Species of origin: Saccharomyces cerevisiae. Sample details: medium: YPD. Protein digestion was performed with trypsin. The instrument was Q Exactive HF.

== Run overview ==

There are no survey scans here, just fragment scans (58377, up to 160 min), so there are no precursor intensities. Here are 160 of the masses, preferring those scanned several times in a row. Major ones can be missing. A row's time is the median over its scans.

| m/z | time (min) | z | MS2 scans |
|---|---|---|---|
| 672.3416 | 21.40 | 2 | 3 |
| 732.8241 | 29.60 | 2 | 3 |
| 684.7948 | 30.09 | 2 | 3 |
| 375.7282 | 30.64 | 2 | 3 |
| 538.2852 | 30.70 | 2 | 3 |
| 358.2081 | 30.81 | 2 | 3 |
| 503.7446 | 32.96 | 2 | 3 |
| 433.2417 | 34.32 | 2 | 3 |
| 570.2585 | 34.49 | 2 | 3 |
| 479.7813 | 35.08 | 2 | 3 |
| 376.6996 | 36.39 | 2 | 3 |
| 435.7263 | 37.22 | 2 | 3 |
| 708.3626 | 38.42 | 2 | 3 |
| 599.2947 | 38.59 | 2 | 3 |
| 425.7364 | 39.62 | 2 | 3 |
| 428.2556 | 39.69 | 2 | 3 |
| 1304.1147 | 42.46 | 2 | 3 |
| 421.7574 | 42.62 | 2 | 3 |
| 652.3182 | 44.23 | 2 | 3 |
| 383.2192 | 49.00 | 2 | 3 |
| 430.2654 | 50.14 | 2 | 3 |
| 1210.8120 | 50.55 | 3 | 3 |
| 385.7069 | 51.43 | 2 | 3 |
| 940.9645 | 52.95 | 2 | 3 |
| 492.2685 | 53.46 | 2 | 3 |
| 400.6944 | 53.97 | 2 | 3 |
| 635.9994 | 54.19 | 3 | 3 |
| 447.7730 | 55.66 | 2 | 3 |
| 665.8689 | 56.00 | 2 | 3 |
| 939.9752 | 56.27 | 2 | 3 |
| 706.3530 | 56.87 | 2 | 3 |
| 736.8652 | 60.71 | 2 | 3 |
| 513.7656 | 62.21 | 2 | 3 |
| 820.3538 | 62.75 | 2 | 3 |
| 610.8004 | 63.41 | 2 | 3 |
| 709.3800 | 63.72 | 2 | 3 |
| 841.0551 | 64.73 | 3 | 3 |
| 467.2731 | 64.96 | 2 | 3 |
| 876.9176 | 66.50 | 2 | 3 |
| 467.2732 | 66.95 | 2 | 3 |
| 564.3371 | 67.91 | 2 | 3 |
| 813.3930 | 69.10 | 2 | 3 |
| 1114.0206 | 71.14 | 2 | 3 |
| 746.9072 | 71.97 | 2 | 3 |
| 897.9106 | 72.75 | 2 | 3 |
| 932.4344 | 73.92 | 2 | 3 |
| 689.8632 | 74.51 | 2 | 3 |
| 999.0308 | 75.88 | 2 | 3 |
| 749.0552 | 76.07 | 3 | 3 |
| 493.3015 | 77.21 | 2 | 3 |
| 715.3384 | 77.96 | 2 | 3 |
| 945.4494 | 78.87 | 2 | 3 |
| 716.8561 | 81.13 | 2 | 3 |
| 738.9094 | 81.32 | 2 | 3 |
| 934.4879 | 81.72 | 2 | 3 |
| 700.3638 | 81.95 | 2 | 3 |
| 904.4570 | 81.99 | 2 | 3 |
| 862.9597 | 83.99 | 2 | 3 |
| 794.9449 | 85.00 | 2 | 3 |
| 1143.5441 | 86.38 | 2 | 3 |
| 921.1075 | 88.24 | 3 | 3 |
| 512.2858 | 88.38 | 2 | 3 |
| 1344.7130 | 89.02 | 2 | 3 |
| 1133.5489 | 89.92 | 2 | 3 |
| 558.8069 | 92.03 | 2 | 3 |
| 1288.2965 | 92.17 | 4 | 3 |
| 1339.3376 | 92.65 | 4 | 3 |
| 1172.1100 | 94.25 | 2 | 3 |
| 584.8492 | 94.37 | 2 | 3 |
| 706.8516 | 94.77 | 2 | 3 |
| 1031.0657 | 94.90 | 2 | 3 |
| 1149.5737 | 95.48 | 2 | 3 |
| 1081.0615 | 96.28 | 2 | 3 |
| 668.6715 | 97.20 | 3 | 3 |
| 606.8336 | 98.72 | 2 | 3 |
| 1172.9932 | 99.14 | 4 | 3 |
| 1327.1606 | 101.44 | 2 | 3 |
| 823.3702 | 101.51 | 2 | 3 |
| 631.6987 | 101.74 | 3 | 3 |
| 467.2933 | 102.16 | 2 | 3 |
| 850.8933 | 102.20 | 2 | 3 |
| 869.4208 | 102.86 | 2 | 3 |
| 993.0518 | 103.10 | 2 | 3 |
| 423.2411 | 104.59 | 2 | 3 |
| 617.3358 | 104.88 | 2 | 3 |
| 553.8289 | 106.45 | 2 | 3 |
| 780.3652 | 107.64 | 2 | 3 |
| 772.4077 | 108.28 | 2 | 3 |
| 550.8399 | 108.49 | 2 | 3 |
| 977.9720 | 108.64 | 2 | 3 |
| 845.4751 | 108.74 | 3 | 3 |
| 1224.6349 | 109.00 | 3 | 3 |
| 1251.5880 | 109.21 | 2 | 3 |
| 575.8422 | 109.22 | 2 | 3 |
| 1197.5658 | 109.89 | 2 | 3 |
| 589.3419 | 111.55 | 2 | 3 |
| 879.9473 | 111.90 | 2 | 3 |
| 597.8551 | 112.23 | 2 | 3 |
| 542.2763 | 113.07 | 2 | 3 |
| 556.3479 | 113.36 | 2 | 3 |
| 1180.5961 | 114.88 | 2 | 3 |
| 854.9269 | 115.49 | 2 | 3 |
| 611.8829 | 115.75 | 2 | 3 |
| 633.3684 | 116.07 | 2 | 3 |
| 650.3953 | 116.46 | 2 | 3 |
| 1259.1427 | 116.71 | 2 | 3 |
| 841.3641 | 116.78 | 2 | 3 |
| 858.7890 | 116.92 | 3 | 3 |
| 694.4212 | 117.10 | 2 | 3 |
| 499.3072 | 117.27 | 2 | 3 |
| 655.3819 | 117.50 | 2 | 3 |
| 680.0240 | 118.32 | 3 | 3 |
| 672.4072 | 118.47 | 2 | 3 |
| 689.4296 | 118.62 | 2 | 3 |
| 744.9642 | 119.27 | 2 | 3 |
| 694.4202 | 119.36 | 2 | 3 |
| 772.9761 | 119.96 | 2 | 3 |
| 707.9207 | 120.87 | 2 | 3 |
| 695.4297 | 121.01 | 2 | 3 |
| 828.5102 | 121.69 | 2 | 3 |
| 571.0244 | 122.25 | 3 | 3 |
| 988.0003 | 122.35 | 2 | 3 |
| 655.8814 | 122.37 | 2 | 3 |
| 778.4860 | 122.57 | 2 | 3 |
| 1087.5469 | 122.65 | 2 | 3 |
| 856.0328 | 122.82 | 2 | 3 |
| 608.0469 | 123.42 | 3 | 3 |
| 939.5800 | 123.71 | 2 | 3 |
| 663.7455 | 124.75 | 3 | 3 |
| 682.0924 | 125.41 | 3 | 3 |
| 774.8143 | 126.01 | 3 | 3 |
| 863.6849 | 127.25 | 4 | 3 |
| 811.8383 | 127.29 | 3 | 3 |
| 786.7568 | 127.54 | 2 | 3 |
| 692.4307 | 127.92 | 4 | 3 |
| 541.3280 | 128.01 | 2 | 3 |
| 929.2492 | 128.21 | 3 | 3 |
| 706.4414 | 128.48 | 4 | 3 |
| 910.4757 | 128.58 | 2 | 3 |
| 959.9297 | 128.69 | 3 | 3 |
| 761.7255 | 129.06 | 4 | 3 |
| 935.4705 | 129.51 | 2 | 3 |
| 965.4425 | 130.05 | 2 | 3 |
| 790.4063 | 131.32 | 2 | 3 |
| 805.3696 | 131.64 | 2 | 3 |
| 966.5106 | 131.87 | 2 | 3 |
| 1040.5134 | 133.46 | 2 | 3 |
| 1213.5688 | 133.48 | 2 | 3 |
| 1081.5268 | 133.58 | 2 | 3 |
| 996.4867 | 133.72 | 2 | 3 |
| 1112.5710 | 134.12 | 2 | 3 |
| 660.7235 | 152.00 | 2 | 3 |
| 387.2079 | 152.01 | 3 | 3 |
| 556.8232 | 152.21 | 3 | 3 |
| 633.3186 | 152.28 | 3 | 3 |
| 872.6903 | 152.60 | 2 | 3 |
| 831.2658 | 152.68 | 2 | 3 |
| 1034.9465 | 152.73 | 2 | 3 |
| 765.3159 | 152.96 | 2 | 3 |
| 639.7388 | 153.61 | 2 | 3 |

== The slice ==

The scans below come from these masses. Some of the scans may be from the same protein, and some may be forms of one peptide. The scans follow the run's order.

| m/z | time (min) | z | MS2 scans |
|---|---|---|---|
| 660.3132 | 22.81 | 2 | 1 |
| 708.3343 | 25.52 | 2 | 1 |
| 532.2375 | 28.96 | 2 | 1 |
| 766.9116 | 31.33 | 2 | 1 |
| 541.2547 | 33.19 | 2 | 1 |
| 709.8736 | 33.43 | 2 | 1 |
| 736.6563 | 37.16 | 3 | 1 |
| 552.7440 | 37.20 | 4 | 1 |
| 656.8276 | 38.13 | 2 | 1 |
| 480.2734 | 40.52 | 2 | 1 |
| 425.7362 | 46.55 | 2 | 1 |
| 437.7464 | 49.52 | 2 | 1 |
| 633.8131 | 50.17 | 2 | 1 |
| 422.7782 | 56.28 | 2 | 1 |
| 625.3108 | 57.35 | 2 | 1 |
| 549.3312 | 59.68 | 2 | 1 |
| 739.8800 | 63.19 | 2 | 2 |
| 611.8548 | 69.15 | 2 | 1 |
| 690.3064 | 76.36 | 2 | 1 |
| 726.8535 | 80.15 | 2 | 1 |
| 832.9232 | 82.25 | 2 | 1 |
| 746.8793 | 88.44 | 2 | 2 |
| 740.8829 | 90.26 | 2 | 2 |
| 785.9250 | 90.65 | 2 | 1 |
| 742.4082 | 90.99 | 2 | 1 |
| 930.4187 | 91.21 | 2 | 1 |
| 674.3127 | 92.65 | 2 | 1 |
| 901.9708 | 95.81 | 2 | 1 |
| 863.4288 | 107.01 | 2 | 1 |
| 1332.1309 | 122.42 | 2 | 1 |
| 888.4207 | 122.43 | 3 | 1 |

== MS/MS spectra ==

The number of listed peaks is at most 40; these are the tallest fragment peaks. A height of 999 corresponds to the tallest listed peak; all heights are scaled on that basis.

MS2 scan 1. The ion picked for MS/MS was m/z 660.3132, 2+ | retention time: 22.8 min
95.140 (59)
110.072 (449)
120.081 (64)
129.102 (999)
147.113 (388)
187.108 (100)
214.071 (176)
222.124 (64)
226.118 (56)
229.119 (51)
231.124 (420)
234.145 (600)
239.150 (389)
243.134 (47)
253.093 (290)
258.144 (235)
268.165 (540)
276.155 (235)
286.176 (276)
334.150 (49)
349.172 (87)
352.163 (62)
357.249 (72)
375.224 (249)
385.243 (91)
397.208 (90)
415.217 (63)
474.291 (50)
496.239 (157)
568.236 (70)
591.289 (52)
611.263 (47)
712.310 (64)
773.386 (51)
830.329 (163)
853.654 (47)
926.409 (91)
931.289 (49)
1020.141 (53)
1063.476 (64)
Candidates:
1) QKHDVTDFDSK (near certain)
Protein: Uncharacterized protein MRP8 (MRP8, P35719)
Ion assignments:
147.11	y1
234.15	y2
349.17	y3
496.24	y4
611.26	y5
712.31	y6
926.41	y8
1063.48	y9
129.10	y1-H2O
239.15	b2-H2O
591.29	b5-NH3
352.16	internal-HDV
110.07	imm(H)
120.08	imm(F)

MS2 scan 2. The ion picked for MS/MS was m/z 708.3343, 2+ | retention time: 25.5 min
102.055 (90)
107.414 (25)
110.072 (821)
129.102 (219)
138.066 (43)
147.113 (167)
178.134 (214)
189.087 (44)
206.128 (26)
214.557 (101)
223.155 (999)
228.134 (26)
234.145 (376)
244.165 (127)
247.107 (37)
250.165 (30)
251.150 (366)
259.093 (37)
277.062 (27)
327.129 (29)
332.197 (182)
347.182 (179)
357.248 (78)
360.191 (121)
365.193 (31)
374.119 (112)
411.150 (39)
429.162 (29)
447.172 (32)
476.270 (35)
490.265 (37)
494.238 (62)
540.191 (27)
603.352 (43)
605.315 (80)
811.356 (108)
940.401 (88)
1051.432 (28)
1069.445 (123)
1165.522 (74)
Candidates:
1) HINETTDEEISK (near certain)
Protein: Uncharacterized protein MRP8 (MRP8, P35719)
Ion assignments:
147.11	y1
234.15	y2
476.27	y4
605.32	y5
1165.52	y10
251.15	b2
365.19	b3
494.24	b4
811.36	b7
940.40	b8
1069.45	b9
129.10	y1-H2O
347.18	b3-H2O
1051.43	b9-H2O
223.16	a2
228.13	internal-IN
259.09	internal-EE
374.12	internal-DEE
447.17	internal-ETTD
102.06	imm(E)
110.07	imm(H)

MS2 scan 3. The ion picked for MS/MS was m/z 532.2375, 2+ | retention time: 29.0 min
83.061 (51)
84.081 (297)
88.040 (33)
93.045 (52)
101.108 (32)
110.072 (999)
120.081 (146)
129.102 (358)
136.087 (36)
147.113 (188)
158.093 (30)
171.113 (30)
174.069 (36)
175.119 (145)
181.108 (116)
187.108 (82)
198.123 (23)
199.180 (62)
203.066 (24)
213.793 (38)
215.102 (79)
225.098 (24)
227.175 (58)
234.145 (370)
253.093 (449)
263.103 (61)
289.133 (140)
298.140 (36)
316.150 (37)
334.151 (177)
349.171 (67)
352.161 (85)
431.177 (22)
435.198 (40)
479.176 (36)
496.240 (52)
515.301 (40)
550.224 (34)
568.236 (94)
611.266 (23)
Relative to scan 1, this peptide measures about 256.15 Da lighter. The peaks in common include scan 1's y1, y2, y3, y4 and y5.
Candidates:
1) HDVTDFDSK (near certain)
Protein: Uncharacterized protein MRP8 (MRP8, P35719)
Ion assignments:
147.11	y1
234.15	y2
349.17	y3
496.24	y4
611.27	y5
253.09	b2
352.16	b3
568.24	b5
129.10	y1-H2O
334.15	b3-H2O
435.20	b4-H2O
550.22	b5-H2O
225.10	a2
187.11	internal-DV-CO
203.07	internal-DS
215.10	internal-DV
263.10	internal-DF
298.14	internal-DVT-H2O
316.15	internal-DVT
431.18	internal-DVTD
479.18	internal-TDFD
84.08	imm(K-NH3)
88.04	imm(D)
101.11	imm(K)
110.07	imm(H)
120.08	imm(F)

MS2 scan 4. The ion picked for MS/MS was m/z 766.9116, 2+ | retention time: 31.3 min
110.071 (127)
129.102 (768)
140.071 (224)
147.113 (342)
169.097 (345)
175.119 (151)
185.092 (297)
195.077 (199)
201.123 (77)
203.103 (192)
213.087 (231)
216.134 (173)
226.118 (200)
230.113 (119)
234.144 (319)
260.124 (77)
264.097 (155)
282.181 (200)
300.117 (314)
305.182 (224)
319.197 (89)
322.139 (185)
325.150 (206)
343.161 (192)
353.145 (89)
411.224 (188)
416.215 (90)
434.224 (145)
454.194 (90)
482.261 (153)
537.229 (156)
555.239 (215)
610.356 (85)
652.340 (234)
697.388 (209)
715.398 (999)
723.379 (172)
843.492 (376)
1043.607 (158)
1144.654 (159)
Candidates:
1) ETSATTVKPAIEASK (near certain)
Protein: Protein KRI1 (KRI1, P42846)
Ion assignments:
147.11	y1
234.14	y2
305.18	y3
434.22	y4
715.40	y7
843.49	y8
1043.61	y10
1144.65	y11
129.10	y1-H2O
216.13	y2-H2O
416.22	y4-H2O
697.39	y7-H2O
213.09	b2-H2O
300.12	b3-H2O
203.10	a2
169.10	internal-PA
201.12	internal-TV
260.12	internal-TSA
282.18	internal-PAI
411.22	internal-PAIE
482.26	internal-PAIEA

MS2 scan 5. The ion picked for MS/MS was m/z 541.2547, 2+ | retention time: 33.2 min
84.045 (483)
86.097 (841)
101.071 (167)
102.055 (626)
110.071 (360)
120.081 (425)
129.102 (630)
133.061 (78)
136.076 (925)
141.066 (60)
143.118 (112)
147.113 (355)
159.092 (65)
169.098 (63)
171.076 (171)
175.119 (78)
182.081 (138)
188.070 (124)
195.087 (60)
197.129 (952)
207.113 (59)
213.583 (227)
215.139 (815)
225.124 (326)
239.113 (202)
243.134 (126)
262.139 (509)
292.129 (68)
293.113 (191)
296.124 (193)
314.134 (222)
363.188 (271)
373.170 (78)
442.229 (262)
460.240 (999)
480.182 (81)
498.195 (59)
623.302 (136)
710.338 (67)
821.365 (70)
Candidates:
1) ELESYPTDK (near certain)
Protein: Prefoldin subunit 1 (PFD1, P46988)
Ion assignments:
147.11	y1
262.14	y2
363.19	y3
460.24	y4
623.30	y5
710.34	y6
243.13	b2
129.10	y1-H2O
442.23	y4-H2O
821.37	y7-H2O
225.12	b2-H2O
102.06	a1
215.14	a2
296.12	internal-PTD-H2O
314.13	internal-PTD
84.05	imm(E-H2O)
86.10	imm(L/I)
136.08	imm(Y)

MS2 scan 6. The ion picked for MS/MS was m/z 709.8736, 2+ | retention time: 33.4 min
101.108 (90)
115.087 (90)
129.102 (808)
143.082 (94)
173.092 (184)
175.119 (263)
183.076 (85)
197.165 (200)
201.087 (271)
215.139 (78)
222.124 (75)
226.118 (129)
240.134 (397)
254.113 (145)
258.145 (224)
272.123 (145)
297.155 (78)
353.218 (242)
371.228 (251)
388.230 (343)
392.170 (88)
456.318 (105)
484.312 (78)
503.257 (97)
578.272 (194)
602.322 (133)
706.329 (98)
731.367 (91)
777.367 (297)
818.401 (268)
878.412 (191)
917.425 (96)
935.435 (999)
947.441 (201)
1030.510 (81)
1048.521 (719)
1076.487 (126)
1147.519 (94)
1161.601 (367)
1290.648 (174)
Candidates:
1) KEILGTAQSVGC[Carbamidomethyl]R (near certain)
Protein: Large ribosomal subunit protein uL11A (RPL12A, P0CX53)
Ion assignments:
175.12	y1
392.17	y3
578.27	y5
706.33	y6
777.37	y7
878.41	y8
935.44	y9
1048.52	y10
1161.60	y11
1290.65	y12
258.15	b2
371.23	b3
484.31	b4
917.43	y9-H2O
1030.51	y10-H2O
240.13	b2-H2O
353.22	b3-H2O
101.11	a1
456.32	a4
173.09	internal-TA

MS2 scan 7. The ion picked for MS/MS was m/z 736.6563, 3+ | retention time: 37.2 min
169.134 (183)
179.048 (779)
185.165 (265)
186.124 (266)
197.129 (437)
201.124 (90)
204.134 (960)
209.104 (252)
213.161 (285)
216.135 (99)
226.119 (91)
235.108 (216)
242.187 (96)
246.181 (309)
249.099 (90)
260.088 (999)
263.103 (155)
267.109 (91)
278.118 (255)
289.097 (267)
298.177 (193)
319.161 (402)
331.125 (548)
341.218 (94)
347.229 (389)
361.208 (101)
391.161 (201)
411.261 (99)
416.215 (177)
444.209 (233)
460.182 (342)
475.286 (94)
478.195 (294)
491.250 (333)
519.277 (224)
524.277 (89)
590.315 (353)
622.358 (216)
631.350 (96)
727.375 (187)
Candidates:
1) SGDALKEDDEEYEHATVDGK (very likely)
Protein: Protein KRI1 (KRI1, P42846)
Ion assignments:
204.13	y2
319.16	y3
519.28	y5
590.32	y6
727.38	y7
260.09	b3
331.13	b4
444.21	b5
186.12	y2-H2O
416.22	a5

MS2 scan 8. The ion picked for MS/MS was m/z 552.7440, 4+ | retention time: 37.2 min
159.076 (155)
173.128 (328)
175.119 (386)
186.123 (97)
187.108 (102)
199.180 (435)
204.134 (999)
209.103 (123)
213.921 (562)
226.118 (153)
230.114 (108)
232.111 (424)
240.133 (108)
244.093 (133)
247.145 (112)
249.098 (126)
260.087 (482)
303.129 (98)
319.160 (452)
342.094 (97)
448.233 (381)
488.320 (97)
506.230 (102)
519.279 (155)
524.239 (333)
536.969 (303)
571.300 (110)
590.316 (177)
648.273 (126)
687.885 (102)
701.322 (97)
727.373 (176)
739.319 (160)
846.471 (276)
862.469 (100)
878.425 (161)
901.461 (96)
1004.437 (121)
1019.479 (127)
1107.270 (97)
Same neutral mass as scan 7, in a different charge state and at about the same time. The peaks in common include that scan's b3, y2, y3, y5, y6 and y7.
Candidates:
1) SGDALKEDDEEYEHATVDGK (very likely)
Protein: Protein KRI1 (KRI1, P42846)
Ion assignments:
204.13	y2
319.16	y3
519.28	y5
590.32	y6
727.37	y7
1019.48	y9
260.09	b3
186.12	y2-H2O
187.11	y2-NH3
244.09	internal-GDA

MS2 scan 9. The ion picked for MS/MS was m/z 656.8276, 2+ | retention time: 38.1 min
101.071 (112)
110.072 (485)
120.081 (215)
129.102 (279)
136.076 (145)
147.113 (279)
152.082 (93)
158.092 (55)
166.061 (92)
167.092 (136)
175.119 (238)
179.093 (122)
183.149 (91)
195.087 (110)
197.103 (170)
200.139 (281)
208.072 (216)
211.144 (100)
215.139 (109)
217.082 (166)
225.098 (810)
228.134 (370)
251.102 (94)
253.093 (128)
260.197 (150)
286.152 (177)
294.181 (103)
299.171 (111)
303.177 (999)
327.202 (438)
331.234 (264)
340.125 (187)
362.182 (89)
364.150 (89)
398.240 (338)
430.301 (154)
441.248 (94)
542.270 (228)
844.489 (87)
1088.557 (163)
Candidates:
1) SHDETVLLDQR (near certain)
Protein: Prefoldin subunit 1 (PFD1, P46988)
Ion assignments:
175.12	y1
303.18	y2
844.49	y7
1088.56	y9
225.10	b2
340.13	b3
158.09	y1-NH3
286.15	y2-NH3
197.10	a2
101.07	imm(Q)
110.07	imm(H)

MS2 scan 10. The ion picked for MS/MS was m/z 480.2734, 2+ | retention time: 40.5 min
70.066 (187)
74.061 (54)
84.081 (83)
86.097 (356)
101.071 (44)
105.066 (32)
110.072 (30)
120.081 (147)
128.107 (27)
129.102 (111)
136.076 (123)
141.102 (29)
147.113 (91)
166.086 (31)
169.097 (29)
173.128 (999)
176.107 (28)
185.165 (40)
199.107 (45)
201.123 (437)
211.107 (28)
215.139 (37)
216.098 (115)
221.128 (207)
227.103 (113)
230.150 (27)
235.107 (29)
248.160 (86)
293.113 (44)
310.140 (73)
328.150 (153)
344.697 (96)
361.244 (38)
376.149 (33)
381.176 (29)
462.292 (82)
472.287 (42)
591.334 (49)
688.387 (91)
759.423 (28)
Candidates:
1) SLAPETLTK (near certain)
Protein: Ribosome assembly protein SQT1 (SQT1, P35184)
Ion assignments:
147.11	y1
248.16	y2
361.24	y3
462.29	y4
591.33	y5
688.39	y6
344.70	y6++
759.42	y7
201.12	b2
129.10	y1-H2O
230.15	y2-H2O
173.13	a2
141.10	internal-AP-CO
169.10	internal-AP
199.11	internal-PE-CO
215.14	internal-TL
227.10	internal-PE
310.14	internal-PET-H2O
328.15	internal-PET
70.07	imm(P)
74.06	imm(T)
84.08	imm(K-NH3)
86.10	imm(L/I)

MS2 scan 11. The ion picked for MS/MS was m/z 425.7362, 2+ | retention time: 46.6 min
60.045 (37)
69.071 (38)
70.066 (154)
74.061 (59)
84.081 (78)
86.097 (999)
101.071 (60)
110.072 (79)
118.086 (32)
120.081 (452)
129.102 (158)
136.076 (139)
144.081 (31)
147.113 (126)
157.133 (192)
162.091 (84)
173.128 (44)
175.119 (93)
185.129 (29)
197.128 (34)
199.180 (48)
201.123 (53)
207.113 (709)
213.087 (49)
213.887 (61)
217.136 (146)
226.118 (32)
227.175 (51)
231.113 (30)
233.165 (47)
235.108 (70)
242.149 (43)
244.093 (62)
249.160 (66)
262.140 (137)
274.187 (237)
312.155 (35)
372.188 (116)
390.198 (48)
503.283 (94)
Candidates:
1) SFILQDK (very likely)
Protein: Prefoldin subunit 1 (PFD1, P46988)
Ion assignments:
147.11	y1
262.14	y2
390.20	y3
503.28	y4
235.11	b2
129.10	y1-H2O
372.19	y3-H2O
60.05	a1
207.11	a2
199.18	internal-IL-CO
227.18	internal-IL
242.15	internal-LQ
244.09	internal-QD
84.08	imm(K-NH3)
86.10	imm(L/I)
101.07	imm(Q)
120.08	imm(F)

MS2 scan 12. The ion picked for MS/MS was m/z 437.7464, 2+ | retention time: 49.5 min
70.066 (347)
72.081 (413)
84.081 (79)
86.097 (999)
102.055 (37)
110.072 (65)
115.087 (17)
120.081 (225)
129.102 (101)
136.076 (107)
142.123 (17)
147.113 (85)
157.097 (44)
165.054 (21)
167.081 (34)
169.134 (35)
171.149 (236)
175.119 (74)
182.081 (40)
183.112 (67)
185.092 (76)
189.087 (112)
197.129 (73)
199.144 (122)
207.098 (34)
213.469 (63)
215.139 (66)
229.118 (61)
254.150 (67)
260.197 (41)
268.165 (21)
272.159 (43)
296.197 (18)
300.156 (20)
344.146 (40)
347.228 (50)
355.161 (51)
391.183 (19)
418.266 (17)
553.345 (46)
Candidates:
1) LDDLASLK (near certain)
Protein: N-terminal acetyltransferase A complex subunit NAT1 (NAT1, P12945)
Ion assignments:
147.11	y1
260.20	y2
347.23	y3
418.27	y4
229.12	b2
344.15	b3
129.10	y1-H2O
254.15	internal-LAS-H2O
272.16	internal-LAS
300.16	internal-DLA
84.08	imm(K-NH3)
86.10	imm(L/I)

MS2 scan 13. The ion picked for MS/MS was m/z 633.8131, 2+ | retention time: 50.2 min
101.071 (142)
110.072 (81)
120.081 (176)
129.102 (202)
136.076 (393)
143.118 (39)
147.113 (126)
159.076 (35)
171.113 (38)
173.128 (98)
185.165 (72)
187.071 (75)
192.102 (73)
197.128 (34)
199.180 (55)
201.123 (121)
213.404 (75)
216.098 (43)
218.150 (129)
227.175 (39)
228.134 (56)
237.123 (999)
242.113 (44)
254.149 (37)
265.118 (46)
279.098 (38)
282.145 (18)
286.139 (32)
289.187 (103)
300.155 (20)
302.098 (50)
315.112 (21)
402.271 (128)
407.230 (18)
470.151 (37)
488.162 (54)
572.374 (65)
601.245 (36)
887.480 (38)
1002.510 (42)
Candidates:
1) TYDGEEGILAAK (near certain)
Protein: Chorismate synthase ARO2 (ARO2, P28777)
Ion assignments:
147.11	y1
218.15	y2
289.19	y3
402.27	y4
572.37	y6
887.48	y9
1002.51	y10
265.12	b2
129.10	y1-H2O
201.12	y2-NH3
237.12	a2
143.12	internal-GI-CO
159.08	internal-GE-CO
171.11	internal-GI
187.07	internal-GE
199.18	internal-IL-CO
227.18	internal-IL
279.10	internal-YD
282.15	internal-EGI-H2O
300.16	internal-EGI
302.10	internal-DGE
136.08	imm(Y)

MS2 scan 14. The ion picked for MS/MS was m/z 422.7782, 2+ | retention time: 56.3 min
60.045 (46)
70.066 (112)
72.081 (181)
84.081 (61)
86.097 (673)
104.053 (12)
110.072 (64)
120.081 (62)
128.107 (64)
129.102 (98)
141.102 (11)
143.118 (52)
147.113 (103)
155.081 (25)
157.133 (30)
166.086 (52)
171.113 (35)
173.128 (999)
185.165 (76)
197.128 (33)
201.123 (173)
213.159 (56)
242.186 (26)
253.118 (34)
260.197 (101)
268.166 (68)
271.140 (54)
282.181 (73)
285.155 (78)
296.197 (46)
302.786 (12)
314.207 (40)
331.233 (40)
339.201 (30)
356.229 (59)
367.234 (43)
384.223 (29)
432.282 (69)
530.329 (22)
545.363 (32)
Candidates:
1) SLVITALK (near certain)
Protein: Large ribosomal subunit protein uL11A (RPL12A, P0CX53)
Ion assignments:
147.11	y1
260.20	y2
331.23	y3
432.28	y4
545.36	y5
201.12	b2
129.10	y1-H2O
242.19	y2-H2O
314.21	y3-NH3
282.18	b3-H2O
60.05	a1
173.13	a2
185.17	internal-LV-CO
213.16	internal-LV
72.08	imm(V)
84.08	imm(K-NH3)
86.10	imm(L/I)

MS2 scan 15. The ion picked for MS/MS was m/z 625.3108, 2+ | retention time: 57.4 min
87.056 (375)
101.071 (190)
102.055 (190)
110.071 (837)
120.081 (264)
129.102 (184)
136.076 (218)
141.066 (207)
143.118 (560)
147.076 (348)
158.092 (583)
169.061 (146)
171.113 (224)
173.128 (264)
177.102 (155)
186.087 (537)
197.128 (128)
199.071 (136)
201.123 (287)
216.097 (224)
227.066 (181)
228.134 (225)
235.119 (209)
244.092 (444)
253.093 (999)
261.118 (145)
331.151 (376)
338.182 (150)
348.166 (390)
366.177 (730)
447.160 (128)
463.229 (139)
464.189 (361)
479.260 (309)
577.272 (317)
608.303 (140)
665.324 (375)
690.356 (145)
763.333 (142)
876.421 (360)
Candidates:
1) NPHDIIEGINAG (near certain)
Protein: Large ribosomal subunit protein uL11A (RPL12A, P0CX53)
Ion assignments:
147.08	y2
261.12	y3
464.19	b4
577.27	b5
690.36	b6
876.42	b8
244.09	y3-NH3
331.15	b3-H2O
447.16	b4-NH3
87.06	a1
366.18	internal-HDI
463.23	internal-PHDI
479.26	internal-HDII
102.06	imm(E)
110.07	imm(H)

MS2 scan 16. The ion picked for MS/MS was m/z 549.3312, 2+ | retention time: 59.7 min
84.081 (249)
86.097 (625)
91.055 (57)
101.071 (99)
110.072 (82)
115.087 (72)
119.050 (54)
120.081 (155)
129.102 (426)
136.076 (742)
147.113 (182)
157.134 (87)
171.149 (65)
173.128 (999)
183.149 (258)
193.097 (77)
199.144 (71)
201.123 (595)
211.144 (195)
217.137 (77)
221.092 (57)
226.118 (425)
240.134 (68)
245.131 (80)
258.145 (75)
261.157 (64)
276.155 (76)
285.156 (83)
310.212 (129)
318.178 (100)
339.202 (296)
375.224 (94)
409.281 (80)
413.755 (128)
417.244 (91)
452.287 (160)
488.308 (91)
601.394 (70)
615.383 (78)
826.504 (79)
Candidates:
1) SLAPQILVEK (near certain)
Protein: Carbamoyl phosphate synthase arginine-specific large chain (CPA2, P03965)
Ion assignments:
147.11	y1
276.16	y2
375.22	y3
488.31	y4
601.39	y5
826.50	y7
413.76	y7++
201.12	b2
129.10	y1-H2O
258.15	y2-H2O
173.13	a2
226.12	internal-PQ
339.20	internal-PQI
452.29	internal-PQIL
84.08	imm(K-NH3)
86.10	imm(L/I)
101.07	imm(Q)

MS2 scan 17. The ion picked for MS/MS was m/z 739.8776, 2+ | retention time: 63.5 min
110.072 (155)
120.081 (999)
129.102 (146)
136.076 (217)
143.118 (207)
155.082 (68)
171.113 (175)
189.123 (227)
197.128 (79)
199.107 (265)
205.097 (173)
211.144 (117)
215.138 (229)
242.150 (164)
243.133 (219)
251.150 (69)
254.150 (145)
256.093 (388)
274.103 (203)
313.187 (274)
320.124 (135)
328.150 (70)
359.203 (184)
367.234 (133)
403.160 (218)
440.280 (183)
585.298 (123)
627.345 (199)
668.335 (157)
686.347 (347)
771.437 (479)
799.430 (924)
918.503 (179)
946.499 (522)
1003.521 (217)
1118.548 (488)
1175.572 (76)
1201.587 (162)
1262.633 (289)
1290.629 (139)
Candidates: none found

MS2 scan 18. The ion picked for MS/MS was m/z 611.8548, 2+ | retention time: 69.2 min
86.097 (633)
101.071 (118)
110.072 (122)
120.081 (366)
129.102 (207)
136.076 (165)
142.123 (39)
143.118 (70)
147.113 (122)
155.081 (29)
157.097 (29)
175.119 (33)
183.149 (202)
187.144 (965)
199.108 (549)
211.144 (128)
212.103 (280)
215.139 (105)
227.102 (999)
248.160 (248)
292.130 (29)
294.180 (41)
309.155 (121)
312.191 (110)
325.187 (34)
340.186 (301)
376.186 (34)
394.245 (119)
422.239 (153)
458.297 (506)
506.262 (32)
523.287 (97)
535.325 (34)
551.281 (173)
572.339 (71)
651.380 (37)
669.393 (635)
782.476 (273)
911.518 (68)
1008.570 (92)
Candidates:
1) TLPELPNPITK (near certain)
Protein: Carbamoyl phosphate synthase arginine-specific large chain (CPA2, P03965)
Ion assignments:
147.11	y1
248.16	y2
458.30	y4
572.34	y5
669.39	y6
782.48	y7
911.52	y8
1008.57	y9
215.14	b2
312.19	b3
129.10	y1-H2O
294.18	b3-H2O
187.14	a2
183.15	internal-LP-CO
199.11	internal-PE-CO
211.14	internal-LP
212.10	internal-PN
227.10	internal-PE
309.16	internal-PNP
325.19	internal-LPN
340.19	internal-LPE
422.24	internal-LPNP
523.29	internal-PNPIT
551.28	internal-PELPN
86.10	imm(L/I)

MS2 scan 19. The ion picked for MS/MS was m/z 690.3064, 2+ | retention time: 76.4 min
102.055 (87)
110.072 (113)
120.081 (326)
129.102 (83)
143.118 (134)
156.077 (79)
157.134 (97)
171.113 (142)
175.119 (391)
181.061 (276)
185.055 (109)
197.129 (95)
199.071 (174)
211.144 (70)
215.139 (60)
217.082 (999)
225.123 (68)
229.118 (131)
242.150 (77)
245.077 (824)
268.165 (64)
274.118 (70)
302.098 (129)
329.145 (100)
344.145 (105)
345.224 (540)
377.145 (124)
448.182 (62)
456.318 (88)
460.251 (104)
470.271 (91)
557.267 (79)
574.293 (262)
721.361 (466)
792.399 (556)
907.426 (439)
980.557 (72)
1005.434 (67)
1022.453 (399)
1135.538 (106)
Candidates:
1) DELDDAFNDVAR (near certain)
Protein: Uncharacterized protein MRP8 (MRP8, P35719)
Ion assignments:
175.12	y1
345.22	y3
460.25	y4
574.29	y5
721.36	y6
792.40	y7
907.43	y8
1022.45	y9
1135.54	y10
245.08	b2
557.27	y5-NH3
1005.43	y9-NH3
217.08	a2
143.12	internal-VA-CO
171.11	internal-VA
229.12	internal-LD
302.10	internal-DDA
329.15	internal-NDV
344.15	internal-LDD
377.15	internal-FND
448.18	internal-DAFN
102.06	imm(E)
120.08	imm(F)

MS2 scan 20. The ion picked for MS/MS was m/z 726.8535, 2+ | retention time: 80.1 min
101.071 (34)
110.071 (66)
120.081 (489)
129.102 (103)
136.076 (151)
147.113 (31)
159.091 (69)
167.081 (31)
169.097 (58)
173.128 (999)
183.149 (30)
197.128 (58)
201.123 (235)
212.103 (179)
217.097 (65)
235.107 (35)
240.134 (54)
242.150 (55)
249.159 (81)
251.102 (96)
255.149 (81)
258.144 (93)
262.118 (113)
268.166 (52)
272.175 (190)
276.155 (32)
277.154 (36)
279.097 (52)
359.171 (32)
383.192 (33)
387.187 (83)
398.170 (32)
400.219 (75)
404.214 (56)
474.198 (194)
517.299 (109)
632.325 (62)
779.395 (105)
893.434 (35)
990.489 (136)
Candidates:
1) SIFDPNFDLQEK (near certain)
Protein: Protein YAE1 (YAE1, P47118)
Ion assignments:
147.11	y1
276.16	y2
404.21	y3
517.30	y4
632.33	y5
779.40	y6
893.43	y7
990.49	y8
201.12	b2
129.10	y1-H2O
258.14	y2-H2O
387.19	y3-NH3
173.13	a2
212.10	internal-PN
242.15	internal-LQ
262.12	internal-NF
359.17	internal-PNF
474.20	internal-FDPN
101.07	imm(Q)
120.08	imm(F)

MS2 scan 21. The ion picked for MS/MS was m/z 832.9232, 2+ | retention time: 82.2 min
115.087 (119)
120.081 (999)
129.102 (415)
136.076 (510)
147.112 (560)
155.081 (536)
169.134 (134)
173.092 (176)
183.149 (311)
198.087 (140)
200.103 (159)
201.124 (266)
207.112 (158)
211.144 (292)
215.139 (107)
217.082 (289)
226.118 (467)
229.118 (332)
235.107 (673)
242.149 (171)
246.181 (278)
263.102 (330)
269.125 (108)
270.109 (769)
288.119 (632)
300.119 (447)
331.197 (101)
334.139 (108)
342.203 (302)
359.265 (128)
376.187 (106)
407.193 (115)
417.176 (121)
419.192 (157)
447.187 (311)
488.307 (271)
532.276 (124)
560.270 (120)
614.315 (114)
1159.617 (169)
Candidates:
1) ATDFATNEDLVELVK (near certain)
Protein: Uncharacterized protein MRP8 (MRP8, P35719)
Ion assignments:
147.11	y1
246.18	y2
359.27	y3
488.31	y4
1159.62	y10
173.09	b2
288.12	b3
129.10	y1-H2O
155.08	b2-H2O
270.11	b3-H2O
417.18	b4-H2O
334.14	internal-DFA
342.20	internal-LVE
120.08	imm(F)

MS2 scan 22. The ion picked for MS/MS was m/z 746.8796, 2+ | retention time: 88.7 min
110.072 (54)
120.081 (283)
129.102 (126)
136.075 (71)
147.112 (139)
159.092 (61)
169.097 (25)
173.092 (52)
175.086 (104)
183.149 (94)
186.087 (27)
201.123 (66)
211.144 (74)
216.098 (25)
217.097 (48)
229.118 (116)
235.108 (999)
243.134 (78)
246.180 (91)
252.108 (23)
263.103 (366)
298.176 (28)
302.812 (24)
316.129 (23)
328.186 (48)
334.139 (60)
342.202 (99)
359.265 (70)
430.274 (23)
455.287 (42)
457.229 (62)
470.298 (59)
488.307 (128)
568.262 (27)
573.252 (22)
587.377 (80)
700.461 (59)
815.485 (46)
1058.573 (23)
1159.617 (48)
Relative to scan 21, this peptide measures about 172.09 Da lighter. Shared peaks include that scan's y1, y2, y3, y4 and y10.
Candidates:
1) DFATNEDLVELVK (near certain)
Protein: Uncharacterized protein MRP8 (MRP8, P35719)
Ion assignments:
147.11	y1
246.18	y2
359.27	y3
488.31	y4
587.38	y5
700.46	y6
815.49	y7
1058.57	y9
1159.62	y10
263.10	b2
334.14	b3
129.10	y1-H2O
470.30	y4-H2O
316.13	b3-H2O
235.11	a2
173.09	internal-AT
201.12	internal-DL-CO
216.10	internal-TN
229.12	internal-DL
243.13	internal-EL
328.19	internal-DLV
342.20	internal-LVE
455.29	internal-LVEL
457.23	internal-EDLV
120.08	imm(F)

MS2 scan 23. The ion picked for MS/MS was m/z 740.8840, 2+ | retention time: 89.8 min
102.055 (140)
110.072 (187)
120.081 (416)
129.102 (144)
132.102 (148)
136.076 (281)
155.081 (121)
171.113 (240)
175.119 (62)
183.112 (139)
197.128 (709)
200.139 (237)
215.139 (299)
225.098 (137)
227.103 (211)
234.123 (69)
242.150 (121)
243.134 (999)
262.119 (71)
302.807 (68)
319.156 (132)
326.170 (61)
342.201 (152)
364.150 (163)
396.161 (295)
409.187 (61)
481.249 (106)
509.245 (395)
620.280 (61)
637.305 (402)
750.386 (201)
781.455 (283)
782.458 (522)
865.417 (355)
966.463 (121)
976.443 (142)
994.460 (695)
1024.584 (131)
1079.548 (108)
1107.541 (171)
Candidates:
1) HSGNIQLDEIIEI (near certain)
Protein: Large ribosomal subunit protein uL11A (RPL12A, P0CX53)
Ion assignments:
132.10	y1
225.10	b2
396.16	b4
509.25	b5
637.31	b6
319.16	b6++
750.39	b7
865.42	b8
994.46	b9
1107.54	b10
243.13	y2-H2O
620.28	b6-NH3
976.44	b9-H2O
481.25	a5
966.46	a9
1079.55	a10
242.15	internal-IQ
102.06	imm(E)
110.07	imm(H)

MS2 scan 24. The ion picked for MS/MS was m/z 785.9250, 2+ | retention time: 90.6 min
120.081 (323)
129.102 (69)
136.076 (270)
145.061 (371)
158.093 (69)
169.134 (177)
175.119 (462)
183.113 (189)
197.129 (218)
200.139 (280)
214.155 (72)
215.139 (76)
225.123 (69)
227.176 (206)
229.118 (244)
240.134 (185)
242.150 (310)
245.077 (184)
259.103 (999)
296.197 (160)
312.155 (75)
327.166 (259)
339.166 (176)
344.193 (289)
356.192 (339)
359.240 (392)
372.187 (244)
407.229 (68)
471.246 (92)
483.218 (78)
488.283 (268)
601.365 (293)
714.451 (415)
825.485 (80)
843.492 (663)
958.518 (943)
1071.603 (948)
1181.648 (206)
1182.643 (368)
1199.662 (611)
Candidates:
1) SGNIQLDEIIEIAR (near certain)
Protein: Large ribosomal subunit protein uL11A (RPL12A, P0CX53)
Ion assignments:
175.12	y1
359.24	y3
488.28	y4
601.37	y5
714.45	y6
843.49	y7
958.52	y8
1071.60	y9
1199.66	y10
145.06	b2
259.10	b3
372.19	b4
158.09	y1-NH3
825.49	y7-H2O
471.25	y8-NH3++
1181.65	y10-H2O
1182.64	y10-NH3
483.22	b5-NH3
344.19	a4
214.16	internal-IQ-CO
227.18	internal-II
229.12	internal-LD
242.15	internal-IQ
245.08	internal-DE
356.19	internal-NIQ

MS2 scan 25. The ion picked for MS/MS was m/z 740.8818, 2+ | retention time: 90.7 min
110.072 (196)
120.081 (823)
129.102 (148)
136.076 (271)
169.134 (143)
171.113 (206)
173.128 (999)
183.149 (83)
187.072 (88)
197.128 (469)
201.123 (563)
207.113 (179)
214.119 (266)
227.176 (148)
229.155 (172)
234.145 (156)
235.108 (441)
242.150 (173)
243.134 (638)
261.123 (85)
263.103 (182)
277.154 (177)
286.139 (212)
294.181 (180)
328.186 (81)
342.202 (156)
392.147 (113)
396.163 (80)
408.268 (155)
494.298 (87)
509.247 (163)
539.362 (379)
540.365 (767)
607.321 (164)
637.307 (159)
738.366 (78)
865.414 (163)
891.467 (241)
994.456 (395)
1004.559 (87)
The same precursor as scan 23. Shared peaks include that scan's b4, b5, b6, b8 and b9.
Candidates:
1) HSGNIQLDEIIEI (likely)
Protein: Large ribosomal subunit protein uL11A (RPL12A, P0CX53), if the peptide is right
Ion assignments:
396.16	b4
509.25	b5
637.31	b6
865.41	b8
994.46	b9
243.13	y2-H2O
110.07	imm(H)

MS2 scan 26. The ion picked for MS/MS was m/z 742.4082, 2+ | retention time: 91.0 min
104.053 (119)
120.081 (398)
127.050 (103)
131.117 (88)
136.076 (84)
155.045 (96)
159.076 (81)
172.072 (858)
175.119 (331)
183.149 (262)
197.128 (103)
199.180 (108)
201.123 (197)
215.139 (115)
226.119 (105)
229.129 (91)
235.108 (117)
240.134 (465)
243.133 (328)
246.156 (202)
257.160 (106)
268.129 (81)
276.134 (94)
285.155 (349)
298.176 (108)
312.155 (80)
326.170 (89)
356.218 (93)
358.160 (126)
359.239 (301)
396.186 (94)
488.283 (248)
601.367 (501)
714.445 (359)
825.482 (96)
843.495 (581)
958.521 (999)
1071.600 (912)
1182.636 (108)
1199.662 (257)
Against scan 24, this peptide measures about 87.03 Da lighter. Recurring here: scan 24's y3, y4, y5, y6, y7, y8, y9 and y10. Moved by the same mass: that scan's b3 to 172.07 (b2 here), b4 to 285.16 (b3 here).
Candidates:
1) GNIQLDEIIEIAR (near certain)
Protein: Large ribosomal subunit protein uL11A (RPL12A, P0CX53)
Ion assignments:
175.12	y1
246.16	y2
359.24	y3
488.28	y4
601.37	y5
714.45	y6
843.50	y7
958.52	y8
1071.60	y9
1199.66	y10
172.07	b2
285.16	b3
229.13	y2-NH3
825.48	y7-H2O
1182.64	y10-NH3
155.05	b2-NH3
268.13	b3-NH3
396.19	b4-NH3
257.16	a3
215.14	internal-EI-CO
243.13	internal-EI
356.22	internal-EII
358.16	internal-LDE

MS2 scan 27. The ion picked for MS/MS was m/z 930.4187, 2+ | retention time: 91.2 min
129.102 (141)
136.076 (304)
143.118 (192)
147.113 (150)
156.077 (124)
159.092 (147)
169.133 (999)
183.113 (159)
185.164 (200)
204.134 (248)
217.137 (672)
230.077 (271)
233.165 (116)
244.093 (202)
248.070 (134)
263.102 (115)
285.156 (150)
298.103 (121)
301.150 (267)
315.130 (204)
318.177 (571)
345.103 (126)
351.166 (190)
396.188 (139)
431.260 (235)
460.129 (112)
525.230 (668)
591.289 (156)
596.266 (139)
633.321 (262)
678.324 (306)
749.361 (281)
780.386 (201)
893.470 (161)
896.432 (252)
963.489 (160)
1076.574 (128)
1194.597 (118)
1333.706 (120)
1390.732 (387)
Candidates:
1) LMFDNDDLFASC[Carbamidomethyl]INGK (near certain)
Protein: Ribosome assembly protein SQT1 (SQT1, P35184)
Ion assignments:
147.11	y1
204.13	y2
318.18	y3
431.26	y4
591.29	y5
678.32	y6
749.36	y7
896.43	y8
129.10	y1-H2O
301.15	y3-NH3
217.14	a2
285.16	internal-ING
345.10	internal-DND
460.13	internal-DNDD

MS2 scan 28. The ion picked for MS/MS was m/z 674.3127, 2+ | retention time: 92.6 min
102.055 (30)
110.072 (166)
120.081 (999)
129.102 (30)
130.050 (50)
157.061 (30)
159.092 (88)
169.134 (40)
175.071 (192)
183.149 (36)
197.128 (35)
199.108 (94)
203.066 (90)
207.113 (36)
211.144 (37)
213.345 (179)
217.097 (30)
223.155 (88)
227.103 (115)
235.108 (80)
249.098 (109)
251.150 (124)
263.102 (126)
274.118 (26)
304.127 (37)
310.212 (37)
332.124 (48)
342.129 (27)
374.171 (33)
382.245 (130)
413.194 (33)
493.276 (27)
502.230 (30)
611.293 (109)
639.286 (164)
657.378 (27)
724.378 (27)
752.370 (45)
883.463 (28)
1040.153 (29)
Candidates:
1) DSFDPEFQHLL (likely)
Protein: Chorismate synthase ARO2 (ARO2, P28777), if the peptide is right
Ion assignments:
382.25	y3
657.38	y5
883.46	y7
203.07	b2
493.28	y4-NH3
332.12	b3-H2O
175.07	a2
199.11	internal-PE-CO
207.11	internal-SF-CO
217.10	internal-SF-H2O
223.16	internal-HL-CO
227.10	internal-PE
235.11	internal-SF
251.15	internal-HL
263.10	internal-FD
342.13	internal-DPE
374.17	internal-PEF
413.19	internal-FQH
502.23	internal-PEFQ
639.29	internal-PEFQH
752.37	internal-PEFQHL
102.06	imm(E)
110.07	imm(H)
120.08	imm(F)

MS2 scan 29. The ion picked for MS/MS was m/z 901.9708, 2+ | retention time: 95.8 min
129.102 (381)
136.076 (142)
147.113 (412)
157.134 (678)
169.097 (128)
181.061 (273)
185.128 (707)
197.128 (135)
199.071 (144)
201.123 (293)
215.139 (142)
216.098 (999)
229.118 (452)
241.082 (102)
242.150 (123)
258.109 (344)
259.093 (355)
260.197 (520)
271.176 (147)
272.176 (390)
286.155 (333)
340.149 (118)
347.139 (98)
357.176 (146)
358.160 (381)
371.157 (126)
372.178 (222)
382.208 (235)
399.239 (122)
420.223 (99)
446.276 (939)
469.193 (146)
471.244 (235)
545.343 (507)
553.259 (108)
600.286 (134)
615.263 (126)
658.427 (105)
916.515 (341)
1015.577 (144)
Candidates:
1) LASQMQEVEEIVWLK (near certain)
Protein: Ribosome assembly protein SQT1 (SQT1, P35184)
Ion assignments:
147.11	y1
260.20	y2
446.28	y3
545.34	y4
658.43	y5
916.52	y7
1015.58	y8
185.13	b2
129.10	y1-H2O
382.21	b4-H2O
157.13	a2
340.15	internal-EVE-H2O
347.14	internal-SQM
357.18	internal-QEV
358.16	internal-EVE
372.18	internal-EEI
399.24	internal-IVW
471.24	internal-VEEI

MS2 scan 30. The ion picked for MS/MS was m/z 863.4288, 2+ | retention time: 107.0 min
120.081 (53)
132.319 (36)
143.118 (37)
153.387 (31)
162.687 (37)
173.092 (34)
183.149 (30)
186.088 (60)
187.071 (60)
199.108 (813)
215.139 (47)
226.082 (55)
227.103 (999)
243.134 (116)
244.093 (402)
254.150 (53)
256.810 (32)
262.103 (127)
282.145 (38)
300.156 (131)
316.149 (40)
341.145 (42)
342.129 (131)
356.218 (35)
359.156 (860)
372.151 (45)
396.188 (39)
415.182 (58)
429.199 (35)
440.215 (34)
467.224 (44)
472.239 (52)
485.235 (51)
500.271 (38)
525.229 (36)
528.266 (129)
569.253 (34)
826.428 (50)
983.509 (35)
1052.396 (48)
Candidates:
1) DIIEGINAGEIEIPEN (very likely)
Protein: Large ribosomal subunit protein uL11A (RPL12A, P0CX53)
Ion assignments:
262.10	y2
359.16	y3
472.24	y4
528.27	b5
826.43	b8
244.09	y2-H2O
341.15	y3-H2O
342.13	y3-NH3
500.27	a5
282.15	internal-IEG-H2O
300.16	internal-IEG
356.22	internal-IIE
372.15	internal-NAGE
429.20	internal-GEIE

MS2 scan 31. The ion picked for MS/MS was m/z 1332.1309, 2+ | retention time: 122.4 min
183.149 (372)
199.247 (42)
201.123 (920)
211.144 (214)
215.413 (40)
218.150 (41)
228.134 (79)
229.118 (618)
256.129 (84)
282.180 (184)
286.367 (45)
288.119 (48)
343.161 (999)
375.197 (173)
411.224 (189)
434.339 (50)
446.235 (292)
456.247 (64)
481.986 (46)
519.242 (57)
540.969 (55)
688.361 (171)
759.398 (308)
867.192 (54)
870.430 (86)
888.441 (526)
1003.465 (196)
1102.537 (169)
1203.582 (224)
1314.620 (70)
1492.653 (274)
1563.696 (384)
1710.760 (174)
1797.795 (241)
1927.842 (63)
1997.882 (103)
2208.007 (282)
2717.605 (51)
Candidates:
1) DINIPIAESFAC[Carbamidomethyl]ETVDEALEAAER (near certain)
Protein: Carbamoyl phosphate synthase arginine-specific large chain (CPA2, P03965)
Ion assignments:
375.20	y3
446.24	y4
688.36	y6
759.40	y7
888.44	y8
1003.47	y9
1102.54	y10
1203.58	y11
1492.65	y13
1563.70	y14
1710.76	y15
1797.80	y16
1997.88	y18
2208.01	y20
229.12	b2
343.16	b3
456.25	b4
870.43	y8-H2O
201.12	a2
183.15	internal-IP-CO
211.14	internal-IP
228.13	internal-IN
282.18	internal-PIA
288.12	internal-AES
411.22	internal-PIAE

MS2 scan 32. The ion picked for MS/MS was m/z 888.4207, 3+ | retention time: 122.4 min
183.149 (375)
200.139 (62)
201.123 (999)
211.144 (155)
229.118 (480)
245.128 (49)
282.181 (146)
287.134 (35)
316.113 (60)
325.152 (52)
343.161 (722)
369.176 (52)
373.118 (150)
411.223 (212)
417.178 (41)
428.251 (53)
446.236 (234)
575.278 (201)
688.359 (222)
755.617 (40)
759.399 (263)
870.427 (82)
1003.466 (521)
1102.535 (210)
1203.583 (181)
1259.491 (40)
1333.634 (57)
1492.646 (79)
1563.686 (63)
Same neutral mass as scan 31, at another charge and at about the same time. Shared peaks include scan 31's y4, y6, y7, y9, y10, y11, y13 and y14.
Candidates:
1) DINIPIAESFAC[Carbamidomethyl]ETVDEALEAAER (very likely)
Protein: Carbamoyl phosphate synthase arginine-specific large chain (CPA2, P03965)
Ion assignments:
446.24	y4
575.28	y5
688.36	y6
759.40	y7
1003.47	y9
1102.54	y10
1203.58	y11
1492.65	y13
1563.69	y14
229.12	b2
343.16	b3
287.13	y2-NH3
870.43	y8-H2O
325.15	b3-H2O
201.12	a2
183.15	internal-IP-CO
211.14	internal-IP
282.18	internal-PIA
316.11	internal-DEA
411.22	internal-PIAE

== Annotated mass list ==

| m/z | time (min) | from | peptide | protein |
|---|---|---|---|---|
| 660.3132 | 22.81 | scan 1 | QKHDVTDFDSK | MRP8 |
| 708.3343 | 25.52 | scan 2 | HINETTDEEISK | MRP8 |
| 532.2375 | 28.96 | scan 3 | HDVTDFDSK | MRP8 |
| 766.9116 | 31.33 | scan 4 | ETSATTVKPAIEASK | KRI1 |
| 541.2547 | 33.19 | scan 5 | ELESYPTDK | PFD1 |
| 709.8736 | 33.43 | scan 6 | KEILGTAQSVGC[Carbamidomethyl]R | RPL12A |
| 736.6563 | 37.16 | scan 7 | SGDALKEDDEEYEHATVDGK | KRI1 |
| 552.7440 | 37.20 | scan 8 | SGDALKEDDEEYEHATVDGK | KRI1 |
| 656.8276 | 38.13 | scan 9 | SHDETVLLDQR | PFD1 |
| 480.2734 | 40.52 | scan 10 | SLAPETLTK | SQT1 |
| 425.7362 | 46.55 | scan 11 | SFILQDK | PFD1 |
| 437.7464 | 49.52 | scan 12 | LDDLASLK | NAT1 |
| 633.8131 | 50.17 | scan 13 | TYDGEEGILAAK | ARO2 |
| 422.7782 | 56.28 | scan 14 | SLVITALK | RPL12A |
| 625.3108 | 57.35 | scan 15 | NPHDIIEGINAG | RPL12A |
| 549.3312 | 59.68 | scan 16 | SLAPQILVEK | CPA2 |
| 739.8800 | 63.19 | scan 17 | unlabelled | - |
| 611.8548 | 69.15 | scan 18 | TLPELPNPITK | CPA2 |
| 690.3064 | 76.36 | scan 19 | DELDDAFNDVAR | MRP8 |
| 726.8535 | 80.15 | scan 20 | SIFDPNFDLQEK | YAE1 |
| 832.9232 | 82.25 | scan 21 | ATDFATNEDLVELVK | MRP8 |
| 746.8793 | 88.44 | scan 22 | DFATNEDLVELVK | MRP8 |
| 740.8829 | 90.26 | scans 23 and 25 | HSGNIQLDEIIEI | RPL12A |
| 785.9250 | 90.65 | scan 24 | SGNIQLDEIIEIAR | RPL12A |
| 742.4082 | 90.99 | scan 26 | GNIQLDEIIEIAR | RPL12A |
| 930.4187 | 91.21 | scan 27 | LMFDNDDLFASC[Carbamidomethyl]INGK | SQT1 |
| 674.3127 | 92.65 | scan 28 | DSFDPEFQHLL (uncertain) | ARO2, if the peptide is right |
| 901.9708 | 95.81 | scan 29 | LASQMQEVEEIVWLK | SQT1 |
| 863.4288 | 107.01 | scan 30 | DIIEGINAGEIEIPEN | RPL12A |
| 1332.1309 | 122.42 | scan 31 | DINIPIAESFAC[Carbamidomethyl]ETVDEALEAAER | CPA2 |
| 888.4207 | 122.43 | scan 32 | DINIPIAESFAC[Carbamidomethyl]ETVDEALEAAER | CPA2 |

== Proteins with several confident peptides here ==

- Scans 1, 2, 3, 19, 21 and 22: 6 peptides of Uncharacterized protein MRP8 (MRP8, P35719). These scans cover residues 41-51, 68-82, 176-187 and 195-206 of its 219 residues.
- Scans 4, 7 and 8: 2 peptides of Protein KRI1 (KRI1, P42846). These scans cover residues 33-47 and 135-154 of its 591 residues.
- Scans 5, 9 and 11: 3 peptides of Prefoldin subunit 1 (PFD1, P46988). These scans cover residues 42-50, 58-64 and 72-82 of its 109 residues.
- Scans 6, 14, 15, 23, 24, 26 and 30: 7 peptides of Large ribosomal subunit protein uL11A (RPL12A, P0CX53). These scans cover residues 79-86, 100-114, 130-142 and 147-165 of its 165 residues. Scan 25 may belong here too.
- Scans 10, 27 and 29: 3 peptides of Ribosome assembly protein SQT1 (SQT1, P35184). These scans cover residues 147-161, 260-268 and 358-373 of its 431 residues.
- Scans 16, 18, 31 and 32: 3 peptides of Carbamoyl phosphate synthase arginine-specific large chain (CPA2, P03965). These scans cover residues 159-182, 218-227 and 349-359 of its 1118 residues.